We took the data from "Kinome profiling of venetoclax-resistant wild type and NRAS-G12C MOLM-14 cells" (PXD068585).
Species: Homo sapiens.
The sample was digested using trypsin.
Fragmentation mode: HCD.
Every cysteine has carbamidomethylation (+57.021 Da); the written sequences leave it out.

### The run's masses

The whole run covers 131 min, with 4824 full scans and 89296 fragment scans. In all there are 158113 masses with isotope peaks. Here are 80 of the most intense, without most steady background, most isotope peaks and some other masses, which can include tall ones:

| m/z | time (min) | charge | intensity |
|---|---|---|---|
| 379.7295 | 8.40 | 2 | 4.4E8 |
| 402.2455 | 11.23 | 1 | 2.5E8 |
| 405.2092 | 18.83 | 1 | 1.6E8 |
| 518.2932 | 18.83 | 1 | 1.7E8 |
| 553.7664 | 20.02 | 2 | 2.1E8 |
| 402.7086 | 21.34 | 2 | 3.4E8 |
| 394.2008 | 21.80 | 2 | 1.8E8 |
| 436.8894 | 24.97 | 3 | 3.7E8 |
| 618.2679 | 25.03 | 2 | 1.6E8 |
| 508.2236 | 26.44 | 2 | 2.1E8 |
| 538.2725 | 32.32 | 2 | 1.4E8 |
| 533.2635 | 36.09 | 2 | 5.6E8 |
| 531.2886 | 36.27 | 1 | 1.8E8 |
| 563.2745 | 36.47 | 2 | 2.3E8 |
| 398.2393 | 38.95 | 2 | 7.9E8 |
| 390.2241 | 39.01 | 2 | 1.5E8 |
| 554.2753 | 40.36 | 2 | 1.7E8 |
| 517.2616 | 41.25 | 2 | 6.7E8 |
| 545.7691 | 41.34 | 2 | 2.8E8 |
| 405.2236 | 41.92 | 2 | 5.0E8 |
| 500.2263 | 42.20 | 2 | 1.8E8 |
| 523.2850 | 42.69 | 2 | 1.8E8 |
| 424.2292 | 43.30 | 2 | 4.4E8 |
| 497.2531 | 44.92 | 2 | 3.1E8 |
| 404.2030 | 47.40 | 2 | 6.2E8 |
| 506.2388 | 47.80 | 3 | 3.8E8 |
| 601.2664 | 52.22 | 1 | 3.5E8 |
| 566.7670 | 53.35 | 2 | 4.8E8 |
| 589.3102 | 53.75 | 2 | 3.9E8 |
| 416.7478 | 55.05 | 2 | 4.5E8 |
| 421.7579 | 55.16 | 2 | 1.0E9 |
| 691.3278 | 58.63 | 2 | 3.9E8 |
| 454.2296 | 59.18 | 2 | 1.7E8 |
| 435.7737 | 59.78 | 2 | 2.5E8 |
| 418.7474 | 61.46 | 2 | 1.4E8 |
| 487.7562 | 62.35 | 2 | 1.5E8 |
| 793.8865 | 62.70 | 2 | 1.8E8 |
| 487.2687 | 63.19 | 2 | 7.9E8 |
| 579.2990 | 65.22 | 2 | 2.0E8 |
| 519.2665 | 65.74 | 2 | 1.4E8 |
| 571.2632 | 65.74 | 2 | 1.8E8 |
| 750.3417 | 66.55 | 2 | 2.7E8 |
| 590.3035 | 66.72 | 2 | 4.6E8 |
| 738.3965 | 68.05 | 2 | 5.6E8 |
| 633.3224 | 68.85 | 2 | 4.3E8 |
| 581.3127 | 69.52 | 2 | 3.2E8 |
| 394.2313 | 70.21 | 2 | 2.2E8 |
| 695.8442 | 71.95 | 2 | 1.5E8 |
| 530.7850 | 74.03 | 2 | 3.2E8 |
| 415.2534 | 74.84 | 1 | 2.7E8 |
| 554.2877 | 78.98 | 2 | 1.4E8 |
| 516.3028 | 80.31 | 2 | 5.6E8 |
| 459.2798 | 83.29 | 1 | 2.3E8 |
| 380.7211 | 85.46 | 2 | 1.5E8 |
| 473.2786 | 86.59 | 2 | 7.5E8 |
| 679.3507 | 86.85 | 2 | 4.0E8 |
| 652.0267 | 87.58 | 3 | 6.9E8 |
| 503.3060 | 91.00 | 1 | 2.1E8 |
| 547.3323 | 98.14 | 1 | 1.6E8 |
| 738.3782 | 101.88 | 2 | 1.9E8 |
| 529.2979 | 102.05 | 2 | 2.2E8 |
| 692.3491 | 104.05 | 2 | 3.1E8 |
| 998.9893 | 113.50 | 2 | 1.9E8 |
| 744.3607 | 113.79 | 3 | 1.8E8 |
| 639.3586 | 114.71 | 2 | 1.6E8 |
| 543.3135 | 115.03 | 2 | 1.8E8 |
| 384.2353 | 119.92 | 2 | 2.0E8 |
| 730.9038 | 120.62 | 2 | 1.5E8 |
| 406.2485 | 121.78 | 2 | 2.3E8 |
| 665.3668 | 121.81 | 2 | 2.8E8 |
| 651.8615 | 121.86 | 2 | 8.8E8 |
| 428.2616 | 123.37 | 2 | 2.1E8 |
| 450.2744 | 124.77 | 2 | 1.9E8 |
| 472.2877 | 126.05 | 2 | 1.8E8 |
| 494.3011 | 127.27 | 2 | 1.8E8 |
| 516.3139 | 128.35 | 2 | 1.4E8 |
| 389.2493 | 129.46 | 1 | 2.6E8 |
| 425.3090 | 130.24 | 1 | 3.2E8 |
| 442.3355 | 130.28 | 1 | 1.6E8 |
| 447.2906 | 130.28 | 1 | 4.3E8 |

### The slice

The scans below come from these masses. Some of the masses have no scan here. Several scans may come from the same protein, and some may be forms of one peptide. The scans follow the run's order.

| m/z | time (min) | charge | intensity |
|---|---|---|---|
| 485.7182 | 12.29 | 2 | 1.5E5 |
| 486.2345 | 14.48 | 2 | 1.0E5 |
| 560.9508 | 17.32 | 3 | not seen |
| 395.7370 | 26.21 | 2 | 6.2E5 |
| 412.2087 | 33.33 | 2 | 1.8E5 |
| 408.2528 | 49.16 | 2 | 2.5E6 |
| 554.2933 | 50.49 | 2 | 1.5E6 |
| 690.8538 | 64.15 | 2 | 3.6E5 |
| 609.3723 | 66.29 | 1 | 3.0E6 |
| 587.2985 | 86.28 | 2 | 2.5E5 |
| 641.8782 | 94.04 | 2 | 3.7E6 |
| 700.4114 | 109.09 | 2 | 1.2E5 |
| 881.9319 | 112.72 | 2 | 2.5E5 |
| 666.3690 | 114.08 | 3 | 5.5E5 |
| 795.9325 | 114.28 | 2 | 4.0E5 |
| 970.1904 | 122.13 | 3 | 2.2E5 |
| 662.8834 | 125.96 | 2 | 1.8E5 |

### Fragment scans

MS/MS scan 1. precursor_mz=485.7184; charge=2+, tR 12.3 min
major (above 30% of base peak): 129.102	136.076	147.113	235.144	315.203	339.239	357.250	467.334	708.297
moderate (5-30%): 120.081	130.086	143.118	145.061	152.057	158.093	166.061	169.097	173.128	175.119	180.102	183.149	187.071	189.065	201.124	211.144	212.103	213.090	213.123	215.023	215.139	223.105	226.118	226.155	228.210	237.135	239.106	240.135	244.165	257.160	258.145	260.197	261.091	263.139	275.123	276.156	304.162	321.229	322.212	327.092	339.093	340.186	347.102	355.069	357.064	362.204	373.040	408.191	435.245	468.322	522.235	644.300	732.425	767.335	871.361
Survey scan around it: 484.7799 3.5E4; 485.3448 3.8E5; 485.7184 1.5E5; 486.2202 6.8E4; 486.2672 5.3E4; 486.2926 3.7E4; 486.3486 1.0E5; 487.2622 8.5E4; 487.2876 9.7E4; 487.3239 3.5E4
Annotation:
ion	m/z
y1 +K	147.113
y3 +SQ	362.204
y4 +C	522.235
y6 +GE	708.297
y7 +Y	871.361
b2 +VY	263.139
y1-18	129.102
y1-17	130.086
y2-18	257.160
y2-17	258.145
a2	235.144
int. GEC	347.102
Y immonium	136.076
Best hit: VYGECSQK (0.99)
From: Serine/threonine-protein kinase haspin (HASPIN, Q8TF76)

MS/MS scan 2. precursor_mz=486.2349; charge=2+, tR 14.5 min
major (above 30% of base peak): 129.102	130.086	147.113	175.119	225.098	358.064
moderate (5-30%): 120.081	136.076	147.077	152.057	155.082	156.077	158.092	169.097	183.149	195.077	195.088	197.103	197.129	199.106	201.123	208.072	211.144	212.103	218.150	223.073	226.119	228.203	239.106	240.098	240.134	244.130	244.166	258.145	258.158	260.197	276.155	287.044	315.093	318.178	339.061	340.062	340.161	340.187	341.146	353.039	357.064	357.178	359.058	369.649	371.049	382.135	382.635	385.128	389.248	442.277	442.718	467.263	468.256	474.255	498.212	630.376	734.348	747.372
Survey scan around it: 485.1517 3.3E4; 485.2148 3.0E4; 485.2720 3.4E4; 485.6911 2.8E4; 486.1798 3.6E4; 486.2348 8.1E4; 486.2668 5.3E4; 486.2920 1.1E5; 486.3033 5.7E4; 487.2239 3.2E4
Annotation:
ion	m/z
y1 +K	147.113
y2 +E	276.155
y4 +PT	474.255
y6 +CL	747.372
y7^2 +H	442.718
b2 +SH	225.098
b3 +C	385.128
b4 +L	498.212
y1-18	129.102
y1-17	130.086
y2-18	258.145
a2	197.103
Best hit: SHCLPTEK (0.99)
From: Serine/threonine-protein kinase haspin (HASPIN, Q8TF76)

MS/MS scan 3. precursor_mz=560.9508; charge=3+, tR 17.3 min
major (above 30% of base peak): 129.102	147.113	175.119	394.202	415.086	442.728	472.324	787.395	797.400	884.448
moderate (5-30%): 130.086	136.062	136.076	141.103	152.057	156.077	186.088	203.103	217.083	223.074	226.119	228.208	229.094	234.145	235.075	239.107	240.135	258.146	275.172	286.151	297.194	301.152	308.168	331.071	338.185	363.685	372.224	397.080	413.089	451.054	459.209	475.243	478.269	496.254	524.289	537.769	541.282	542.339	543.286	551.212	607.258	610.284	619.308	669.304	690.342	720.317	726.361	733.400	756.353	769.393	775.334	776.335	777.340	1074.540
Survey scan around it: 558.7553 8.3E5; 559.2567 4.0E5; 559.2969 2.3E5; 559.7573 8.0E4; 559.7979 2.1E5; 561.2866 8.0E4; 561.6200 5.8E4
Annotation:
ion	m/z
y1 +K	147.113
y2 +Q	275.172
y5 +TNE	619.308
y6 +A	690.342
y7 +P	787.395
y7^2	394.202
y8 +P	884.448
y8^2	442.728
b5	541.282
b7 +GQ	726.361
b7^2	363.685
b8 +A	797.400
b10^2 +PP	496.254
y1-18	129.102
y1-17	130.086
y2-17	258.146
y5-18^2	301.152
b8-64	733.400
int. PPATNE	610.284
Best hit: KPPAM(ox)GQAPPATNEQK (0.99)
From: Serine/threonine-protein kinase tousled-like 2 (TLK2, Q86UE8)

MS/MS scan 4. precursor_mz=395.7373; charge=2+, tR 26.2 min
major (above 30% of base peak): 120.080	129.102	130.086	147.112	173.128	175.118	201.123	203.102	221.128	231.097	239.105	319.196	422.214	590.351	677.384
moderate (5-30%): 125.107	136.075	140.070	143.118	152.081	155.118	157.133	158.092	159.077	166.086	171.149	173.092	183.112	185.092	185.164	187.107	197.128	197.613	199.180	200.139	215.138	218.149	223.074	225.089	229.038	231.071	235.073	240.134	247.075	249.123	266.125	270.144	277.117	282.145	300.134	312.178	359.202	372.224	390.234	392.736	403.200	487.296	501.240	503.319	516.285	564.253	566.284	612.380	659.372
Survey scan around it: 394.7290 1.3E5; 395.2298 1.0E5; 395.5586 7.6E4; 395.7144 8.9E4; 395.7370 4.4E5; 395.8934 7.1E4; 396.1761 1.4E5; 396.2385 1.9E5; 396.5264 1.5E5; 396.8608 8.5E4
Annotation:
ion	m/z
y1 +K	147.112
y2 +A	218.149
y3 +T	319.196
y4 +A	390.234
y5 +L	503.319
y6 +S	590.351
y7 +S	677.384
b2 +LS	201.123
y1-18	129.102
y1-17	130.086
y2-18	200.139
y4-18	372.224
y4-17^2	187.107
y7-18	659.372
b2-18	183.112
b3-18	270.144
a2	173.128
Best hit: LSSLATAK (0.99)
From: Serine/threonine-protein kinase haspin (HASPIN, Q8TF76)

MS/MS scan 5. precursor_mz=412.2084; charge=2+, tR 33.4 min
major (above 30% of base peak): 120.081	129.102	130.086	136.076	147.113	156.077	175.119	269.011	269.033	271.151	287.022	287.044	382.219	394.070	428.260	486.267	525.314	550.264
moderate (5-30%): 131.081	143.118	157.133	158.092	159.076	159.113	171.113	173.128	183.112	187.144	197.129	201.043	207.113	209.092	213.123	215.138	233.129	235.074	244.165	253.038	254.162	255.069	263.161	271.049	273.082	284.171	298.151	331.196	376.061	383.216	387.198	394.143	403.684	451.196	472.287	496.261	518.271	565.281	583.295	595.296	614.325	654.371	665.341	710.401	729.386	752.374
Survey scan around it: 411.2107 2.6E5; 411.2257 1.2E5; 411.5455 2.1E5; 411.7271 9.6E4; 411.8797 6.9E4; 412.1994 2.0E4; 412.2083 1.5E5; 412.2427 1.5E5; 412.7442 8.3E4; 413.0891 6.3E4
Annotation:
ion	m/z
y1 +K	147.113
y2 +H	284.171
y4 +SF	518.271
y5 +F	665.341
y6 +S	752.374
b2 +AS	159.076
y1-18	129.102
y1-17	130.086
a2	131.081
F immonium	120.081
Best hit: ASFSFHK (0.98)
From: Serine/threonine-protein kinase haspin (HASPIN, Q8TF76)

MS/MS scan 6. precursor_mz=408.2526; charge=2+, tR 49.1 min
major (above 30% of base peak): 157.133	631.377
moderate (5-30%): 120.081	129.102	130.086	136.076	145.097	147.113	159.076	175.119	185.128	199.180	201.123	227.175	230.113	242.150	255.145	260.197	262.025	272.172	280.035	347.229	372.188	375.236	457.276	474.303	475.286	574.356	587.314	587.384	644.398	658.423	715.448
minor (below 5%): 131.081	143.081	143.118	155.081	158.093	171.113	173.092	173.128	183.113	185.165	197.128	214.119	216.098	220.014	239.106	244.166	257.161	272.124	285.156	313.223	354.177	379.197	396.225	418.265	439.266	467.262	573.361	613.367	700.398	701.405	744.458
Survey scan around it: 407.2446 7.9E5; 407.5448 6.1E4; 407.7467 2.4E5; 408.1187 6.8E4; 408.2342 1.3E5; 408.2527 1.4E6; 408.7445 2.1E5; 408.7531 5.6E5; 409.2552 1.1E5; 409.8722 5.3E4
Annotation:
ion	m/z
y1 +K	147.113
y2 +I	260.197
y3 +S	347.229
y4 +A	418.265
y5 +G	475.286
y6 +V	574.356
y7 +G	631.377
y8 +L	744.458
b2 +AL	185.128
b3 +G	242.150
y1-18	129.102
y1-17	130.086
y4-17^2	201.123
y5-18	457.276
y7-18	613.367
a2	157.133
int. AS-28	131.081
int. LG-28	143.118
int. AS	159.076
int. LG	171.113
int. GVG	214.119
int. GAS	216.098
int. GVGA	285.156
Best hit: ALGVGASIK (0.99)
From: Peroxisomal multifunctional enzyme type 2 (HSD17B4, P51659)

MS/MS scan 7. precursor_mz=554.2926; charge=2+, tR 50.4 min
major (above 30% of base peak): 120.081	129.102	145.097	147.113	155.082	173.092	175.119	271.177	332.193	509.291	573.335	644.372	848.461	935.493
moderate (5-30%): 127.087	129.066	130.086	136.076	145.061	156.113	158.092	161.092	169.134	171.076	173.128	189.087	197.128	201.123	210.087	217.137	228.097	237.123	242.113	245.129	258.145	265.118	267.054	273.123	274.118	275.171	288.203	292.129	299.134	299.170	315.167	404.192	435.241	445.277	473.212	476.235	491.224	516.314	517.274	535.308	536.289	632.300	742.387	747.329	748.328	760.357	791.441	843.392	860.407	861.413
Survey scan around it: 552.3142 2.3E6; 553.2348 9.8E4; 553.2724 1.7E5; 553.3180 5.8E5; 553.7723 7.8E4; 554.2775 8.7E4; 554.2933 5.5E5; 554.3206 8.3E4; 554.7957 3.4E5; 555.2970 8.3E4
Annotation:
ion	m/z
y1 +K	147.113
y2 +Q	275.171
y3 +G	332.193
y4 +I	445.277
y5 +A	516.314
y6 +G	573.335
y7 +A	644.372
y8 +F	791.441
y9 +G	848.461
y10 +S	935.493
b2 +AT	173.092
y1-18	129.102
y1-17	130.086
y2-17	258.145
y3-17	315.167
b2-18	155.082
b3-18	242.113
b4-18	299.134
a2	145.097
int. AG	129.066
int. SG	145.061
int. TS-28	161.092
int. TS-18	171.076
int. TS	189.087
int. SGF-18	274.118
int. SGF	292.129
int. IGQ	299.170
F immonium	120.081
Best hit: ATSGFAGAIGQK (0.99)
From: Peroxisomal multifunctional enzyme type 2 (HSD17B4, P51659)

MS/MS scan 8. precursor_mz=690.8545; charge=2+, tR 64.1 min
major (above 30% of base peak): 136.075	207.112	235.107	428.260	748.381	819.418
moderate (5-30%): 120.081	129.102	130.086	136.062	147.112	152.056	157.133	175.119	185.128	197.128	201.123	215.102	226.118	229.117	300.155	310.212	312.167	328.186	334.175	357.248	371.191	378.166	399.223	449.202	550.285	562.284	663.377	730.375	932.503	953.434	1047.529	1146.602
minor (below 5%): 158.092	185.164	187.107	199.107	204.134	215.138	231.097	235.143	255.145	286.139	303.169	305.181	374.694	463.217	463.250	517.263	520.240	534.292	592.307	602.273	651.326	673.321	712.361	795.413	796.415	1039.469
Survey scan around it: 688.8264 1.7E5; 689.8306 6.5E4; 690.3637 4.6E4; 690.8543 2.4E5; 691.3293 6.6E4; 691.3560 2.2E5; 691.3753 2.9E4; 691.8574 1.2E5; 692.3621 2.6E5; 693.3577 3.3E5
Annotation:
ion	m/z
y1 +K	147.112
y3 +SA	305.181
y5 +GT	463.250
y6 +S	550.285
y7 +T	651.326
y8 +P	748.381
y8^2	374.694
y9 +A	819.418
y10 +L	932.503
y11 +D	1047.529
y12 +V	1146.602
b2 +AY	235.107
b3 +V	334.175
b4 +D	449.202
b5 +L	562.284
b7 +AP	730.375
y1-18	129.102
y1-17	130.086
y2-17	201.123
b7-18	712.361
a2	207.112
a5	534.292
int. LA-28	157.133
int. LA	185.128
int. VD-28	187.107
int. PT	199.107
int. VD	215.102
int. DL	229.117
int. PTS	286.139
int. DLA	300.155
int. VDL	328.186
int. YVD	378.166
int. VDLA	399.223
Y immonium	136.075
Best hit: AYVDLAPTSGTSAK (0.99)
From: Peroxisomal multifunctional enzyme type 2 (HSD17B4, P51659)

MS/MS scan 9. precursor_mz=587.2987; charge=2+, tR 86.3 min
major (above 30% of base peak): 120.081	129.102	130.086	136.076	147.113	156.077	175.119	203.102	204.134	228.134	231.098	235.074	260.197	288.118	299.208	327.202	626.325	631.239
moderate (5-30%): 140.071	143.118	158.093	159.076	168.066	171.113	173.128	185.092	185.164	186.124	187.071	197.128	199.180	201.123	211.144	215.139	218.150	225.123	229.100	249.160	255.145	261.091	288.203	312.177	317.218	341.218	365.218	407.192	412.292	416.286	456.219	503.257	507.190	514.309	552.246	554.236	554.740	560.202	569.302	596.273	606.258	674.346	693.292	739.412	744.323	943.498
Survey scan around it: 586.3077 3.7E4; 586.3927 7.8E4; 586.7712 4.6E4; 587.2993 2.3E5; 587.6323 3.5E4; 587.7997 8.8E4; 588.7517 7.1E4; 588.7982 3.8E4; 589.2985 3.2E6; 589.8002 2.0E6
Annotation:
ion	m/z
y1 +H	156.077
y2 +V	255.145
y4 +NS	456.219
y5 +L	569.302
y6 +G	626.325
y7 +I	739.412
y9 +GF	943.498
b2 +TE	231.098
b3 +G	288.118
a2	203.102
F immonium	120.081
Best hit: TEGFIGLNSVH (0.99)
From: Serine/threonine-protein kinase haspin (HASPIN, Q8TF76)

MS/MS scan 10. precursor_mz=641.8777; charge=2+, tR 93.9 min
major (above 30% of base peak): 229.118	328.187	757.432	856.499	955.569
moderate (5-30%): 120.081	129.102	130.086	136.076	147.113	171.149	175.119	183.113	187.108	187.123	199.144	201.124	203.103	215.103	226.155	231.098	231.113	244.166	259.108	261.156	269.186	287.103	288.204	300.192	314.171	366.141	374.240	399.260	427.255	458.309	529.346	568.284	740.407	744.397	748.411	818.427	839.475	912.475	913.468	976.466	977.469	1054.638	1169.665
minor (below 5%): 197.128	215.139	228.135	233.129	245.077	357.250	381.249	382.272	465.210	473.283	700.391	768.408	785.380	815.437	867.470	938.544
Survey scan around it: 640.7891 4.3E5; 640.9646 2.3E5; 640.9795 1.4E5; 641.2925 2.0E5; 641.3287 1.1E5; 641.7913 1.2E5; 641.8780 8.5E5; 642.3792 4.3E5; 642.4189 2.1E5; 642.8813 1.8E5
Annotation:
ion	m/z
y1 +R	175.119
y2 +L	288.204
y4 +GI	458.309
y5 +A	529.346
y7 +NN	757.432
y8 +V	856.499
y9 +V	955.569
y10 +V	1054.638
y11 +D	1169.665
b2 +ID	229.118
b3 +V	328.187
b4 +V	427.255
y7-17	740.407
y8-17	839.475
y9-17	938.544
a2	201.124
a3	300.192
a4	399.260
int. VV-28	171.149
int. DV-28	187.108
int. VV	199.144
int. DV	215.103
int. DVV	314.171
Best hit: IDVVVNNAGILR (0.99)
From: Peroxisomal multifunctional enzyme type 2 (HSD17B4, P51659)

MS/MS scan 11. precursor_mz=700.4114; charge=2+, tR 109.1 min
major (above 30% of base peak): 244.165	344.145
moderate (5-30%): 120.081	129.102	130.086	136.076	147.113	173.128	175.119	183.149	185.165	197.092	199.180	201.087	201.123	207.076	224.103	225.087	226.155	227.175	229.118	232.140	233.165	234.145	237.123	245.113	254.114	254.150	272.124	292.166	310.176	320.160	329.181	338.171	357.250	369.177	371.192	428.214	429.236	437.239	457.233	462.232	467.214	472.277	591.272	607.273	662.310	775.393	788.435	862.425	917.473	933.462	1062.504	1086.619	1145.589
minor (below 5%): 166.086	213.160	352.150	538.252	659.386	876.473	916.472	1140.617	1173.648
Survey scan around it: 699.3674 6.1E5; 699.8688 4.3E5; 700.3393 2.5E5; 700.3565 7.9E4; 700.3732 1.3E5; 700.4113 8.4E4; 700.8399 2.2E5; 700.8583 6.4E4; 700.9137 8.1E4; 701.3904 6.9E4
Annotation:
ion	m/z
y1 +K	147.113
y8	876.473
y10 +PL	1086.619
y11 +S	1173.648
b2 +LL	227.175
y1-18	129.102
y1-17	130.086
a2	199.180
Best hit: LLSPLNTLSISNK (0.75)
From: Serine/threonine-protein kinase haspin (HASPIN, Q8TF76), if the peptide is right

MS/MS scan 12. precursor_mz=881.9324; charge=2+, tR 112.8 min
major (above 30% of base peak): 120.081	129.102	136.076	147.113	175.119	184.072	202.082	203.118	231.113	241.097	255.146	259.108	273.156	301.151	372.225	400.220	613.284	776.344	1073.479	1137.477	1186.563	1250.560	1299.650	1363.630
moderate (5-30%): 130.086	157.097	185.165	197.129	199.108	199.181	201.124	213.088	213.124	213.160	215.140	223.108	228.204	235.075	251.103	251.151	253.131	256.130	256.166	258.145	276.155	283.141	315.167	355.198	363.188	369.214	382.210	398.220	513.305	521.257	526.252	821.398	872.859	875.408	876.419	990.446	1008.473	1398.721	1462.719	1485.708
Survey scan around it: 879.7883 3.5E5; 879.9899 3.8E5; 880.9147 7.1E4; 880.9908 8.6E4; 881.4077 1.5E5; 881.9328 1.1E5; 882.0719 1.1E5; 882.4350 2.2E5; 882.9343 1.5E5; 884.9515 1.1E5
Annotation:
ion	m/z
y1 +K	147.113
y2 +E	276.155
y3 +S	363.188
y4 +Y	526.252
y5 +S	613.284
y6 +Y	776.344
y7 +V	875.408
y8 +D	990.446
y9 +M(ox)	1137.477
y10 +I	1250.560
y12 +VI	1462.719
b3 +GSG	202.082
b4 +V	301.151
b5 +V	400.220
b6 +I	513.305
y1-18	129.102
y1-17	130.086
y2-18	258.145
y9-64	1073.479
y10-64	1186.563
y11-64	1299.650
y12-64	1398.721
b3-18	184.072
b4-18	283.141
b5-18	382.210
a4	273.156
a5	372.225
int. GV	157.097
int. VI-28	185.165
int. VI	213.160
int. YS-28	223.108
int. YS	251.103
int. GVV	256.166
Y immonium	136.076
y7+i	876.419
Best hit: GSGVVIIM(ox)DVYSYSEK (0.99)
From: Peroxisomal multifunctional enzyme type 2 (HSD17B4, P51659)

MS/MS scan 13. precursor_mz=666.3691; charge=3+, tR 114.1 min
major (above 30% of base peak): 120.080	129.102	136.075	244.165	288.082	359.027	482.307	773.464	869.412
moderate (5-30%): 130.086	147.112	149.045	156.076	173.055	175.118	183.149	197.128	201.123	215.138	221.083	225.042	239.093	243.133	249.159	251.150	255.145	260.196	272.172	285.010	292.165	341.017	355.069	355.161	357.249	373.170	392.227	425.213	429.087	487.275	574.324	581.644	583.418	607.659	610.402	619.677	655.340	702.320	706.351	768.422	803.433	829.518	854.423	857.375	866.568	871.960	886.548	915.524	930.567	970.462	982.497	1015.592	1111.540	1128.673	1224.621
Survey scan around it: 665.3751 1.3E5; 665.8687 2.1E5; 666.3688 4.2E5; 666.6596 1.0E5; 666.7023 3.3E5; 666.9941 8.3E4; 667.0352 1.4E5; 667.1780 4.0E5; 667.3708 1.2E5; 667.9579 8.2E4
Annotation:
ion	m/z
y1 +R	175.118
y2 +P	272.172
y4 +PL	482.307
y5 +K	610.402
y6 +Y	773.464
y7 +L	886.548
y8 +E	1015.592
y9 +L	1128.673
y13^2	803.433
y14^2 +H	871.960
y14^3	581.644
b3 +(ac)-VLH	392.227
b6 +GEQ	706.351
b7 +Y	869.412
b8 +L	982.497
b9 +E	1111.540
b10 +L	1224.621
y2-17	255.145
int. LE-28	215.138
int. LE	243.133
int. LH	251.150
int. YK	292.165
Y immonium	136.075
Best hit: (ac)-VLHGEQYLELYKPLPR (0.75)
From: Peroxisomal multifunctional enzyme type 2 (HSD17B4, P51659), if the peptide is right

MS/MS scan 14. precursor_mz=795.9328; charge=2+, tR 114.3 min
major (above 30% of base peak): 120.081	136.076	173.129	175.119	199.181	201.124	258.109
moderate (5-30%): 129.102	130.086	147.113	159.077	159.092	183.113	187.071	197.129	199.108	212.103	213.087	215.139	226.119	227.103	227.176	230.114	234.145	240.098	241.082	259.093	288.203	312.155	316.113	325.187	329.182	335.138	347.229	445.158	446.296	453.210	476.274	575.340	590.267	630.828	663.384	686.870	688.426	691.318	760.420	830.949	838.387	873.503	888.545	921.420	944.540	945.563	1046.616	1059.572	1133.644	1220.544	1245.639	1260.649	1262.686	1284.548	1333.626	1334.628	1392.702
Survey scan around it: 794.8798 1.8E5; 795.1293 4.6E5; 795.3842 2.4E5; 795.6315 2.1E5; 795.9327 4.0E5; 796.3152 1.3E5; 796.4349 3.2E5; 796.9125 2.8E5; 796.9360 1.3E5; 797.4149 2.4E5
Annotation:
ion	m/z
y1 +K	147.113
y2 +S	234.145
y3 +L	347.229
y4 +V	446.296
y5 +E	575.340
y6 +I	688.426
y8 +SI	888.545
y9 +G	945.563
y10 +T	1046.616
y11 +S	1133.644
y12 +E	1262.686
b2 +SI	201.124
b3 +Q	329.182
y1-18	129.102
y1-17	130.086
y13-18^2	686.870
b2-18	183.113
b3-17	312.155
a2	173.129
int. TG	159.077
int. II-28	199.181
int. II	227.176
int. QE-28	230.114
int. QE-18	240.098
int. QE	258.109
Best hit: SIQESTGSIIEVLSK (0.99)
From: Peroxisomal multifunctional enzyme type 2 (HSD17B4, P51659)

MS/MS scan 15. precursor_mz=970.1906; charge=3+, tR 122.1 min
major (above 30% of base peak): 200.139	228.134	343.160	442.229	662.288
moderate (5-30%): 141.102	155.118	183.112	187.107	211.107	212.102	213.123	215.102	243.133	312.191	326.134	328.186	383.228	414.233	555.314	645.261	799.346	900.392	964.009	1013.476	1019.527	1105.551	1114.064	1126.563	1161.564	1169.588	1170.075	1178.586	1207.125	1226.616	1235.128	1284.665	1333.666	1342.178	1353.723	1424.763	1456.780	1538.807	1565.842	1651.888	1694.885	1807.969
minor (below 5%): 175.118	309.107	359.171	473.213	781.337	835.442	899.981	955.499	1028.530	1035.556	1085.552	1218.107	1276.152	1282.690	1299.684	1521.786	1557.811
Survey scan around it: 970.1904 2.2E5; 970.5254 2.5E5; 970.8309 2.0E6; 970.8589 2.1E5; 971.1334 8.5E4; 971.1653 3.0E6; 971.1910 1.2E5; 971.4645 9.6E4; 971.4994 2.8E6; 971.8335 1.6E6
Annotation:
ion	m/z
y1 +R	175.118
y7	835.442
y9 +SL	1035.556
y22^2	1207.125
b2 +(ac)-VA	213.123
b3 +V	312.191
b4 +A	383.228
Best hit: (ac)-VAVAIPNRPPDAVLTDTTSLNQAALYR (0.35)
From: Peroxisomal multifunctional enzyme type 2 (HSD17B4, P51659), if the peptide is right

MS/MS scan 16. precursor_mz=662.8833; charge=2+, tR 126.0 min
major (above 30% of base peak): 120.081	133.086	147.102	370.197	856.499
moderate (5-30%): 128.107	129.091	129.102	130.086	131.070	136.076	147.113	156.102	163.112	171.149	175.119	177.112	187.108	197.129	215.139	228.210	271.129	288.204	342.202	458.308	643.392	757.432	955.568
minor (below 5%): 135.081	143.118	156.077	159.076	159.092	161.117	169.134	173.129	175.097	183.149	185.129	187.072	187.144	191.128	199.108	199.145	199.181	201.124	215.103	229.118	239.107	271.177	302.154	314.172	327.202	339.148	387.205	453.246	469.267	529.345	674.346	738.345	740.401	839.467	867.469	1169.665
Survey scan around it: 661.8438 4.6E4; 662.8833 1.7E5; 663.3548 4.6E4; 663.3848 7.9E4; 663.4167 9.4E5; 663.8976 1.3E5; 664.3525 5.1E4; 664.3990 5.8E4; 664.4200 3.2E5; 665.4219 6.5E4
Relative to scan 10, this peptide measures about 42.01 Da heavier. The peaks in common include that scan's y1, y2, y4, y5, y7, y8, y9 and y11. Moved by the same mass: scan 10's b2 to 271.129, b3 to 370.197, b4 to 469.267.
Annotation:
ion	m/z
y1 +R	175.119
y2 +L	288.204
y4 +GI	458.308
y5 +A	529.345
y6 +N	643.392
y7 +N	757.432
y8 +V	856.499
y9 +V	955.568
y11 +DV	1169.665
b1 +(ac)-I	156.102
b2 +D	271.129
b3 +V	370.197
b4 +V	469.267
y2-17	271.177
y7-17	740.401
y8-17	839.467
a1	128.107
a3	342.202
int. DVV	314.172
Best hit: (ac)-IDVVVNNAGILR (0.90)
From: Peroxisomal multifunctional enzyme type 2 (HSD17B4, P51659)

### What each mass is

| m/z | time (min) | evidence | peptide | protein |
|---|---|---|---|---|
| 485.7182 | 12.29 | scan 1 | VYGECSQK | HASPIN |
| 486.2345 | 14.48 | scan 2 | SHCLPTEK | HASPIN |
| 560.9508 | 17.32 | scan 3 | KPPAM(ox)GQAPPATNEQK | TLK2 |
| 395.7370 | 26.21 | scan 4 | LSSLATAK | HASPIN |
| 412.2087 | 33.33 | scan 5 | ASFSFHK | HASPIN |
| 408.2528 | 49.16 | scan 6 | ALGVGASIK | HSD17B4 |
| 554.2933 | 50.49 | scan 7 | ATSGFAGAIGQK | HSD17B4 |
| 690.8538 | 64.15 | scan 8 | AYVDLAPTSGTSAK | HSD17B4 |
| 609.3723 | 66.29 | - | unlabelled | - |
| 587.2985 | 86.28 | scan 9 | TEGFIGLNSVH | HASPIN |
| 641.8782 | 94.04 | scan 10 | IDVVVNNAGILR | HSD17B4 |
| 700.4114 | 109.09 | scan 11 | LLSPLNTLSISNK (uncertain) | HASPIN, if the peptide is right |
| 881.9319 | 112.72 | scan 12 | GSGVVIIM(ox)DVYSYSEK | HSD17B4 |
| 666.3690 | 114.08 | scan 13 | (ac)-VLHGEQYLELYKPLPR (uncertain) | HSD17B4, if the peptide is right |
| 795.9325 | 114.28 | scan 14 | SIQESTGSIIEVLSK | HSD17B4 |
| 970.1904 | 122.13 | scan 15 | (ac)-VAVAIPNRPPDAVLTDTTSLNQAALYR (only a guess) | HSD17B4, if the peptide is right |
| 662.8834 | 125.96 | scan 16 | (ac)-IDVVVNNAGILR | HSD17B4 |

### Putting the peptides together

- Scans 1, 2, 4, 5 and 9: 5 peptides of Serine/threonine-protein kinase haspin (HASPIN, Q8TF76). These scans cover residues 386-392, 463-470, 476-483, 553-563 and 619-626 of its 798 residues. Scan 11 may belong here too.
- Scans 6, 7, 8, 10, 12, 14 and 16: 6 peptides of Peroxisomal multifunctional enzyme type 2 (HSD17B4, P51659). These scans cover residues 93-104, 287-301, 320-331, 348-356, 436-451 and 601-614 of its 736 residues. Scans 13 and 15 may belong here too.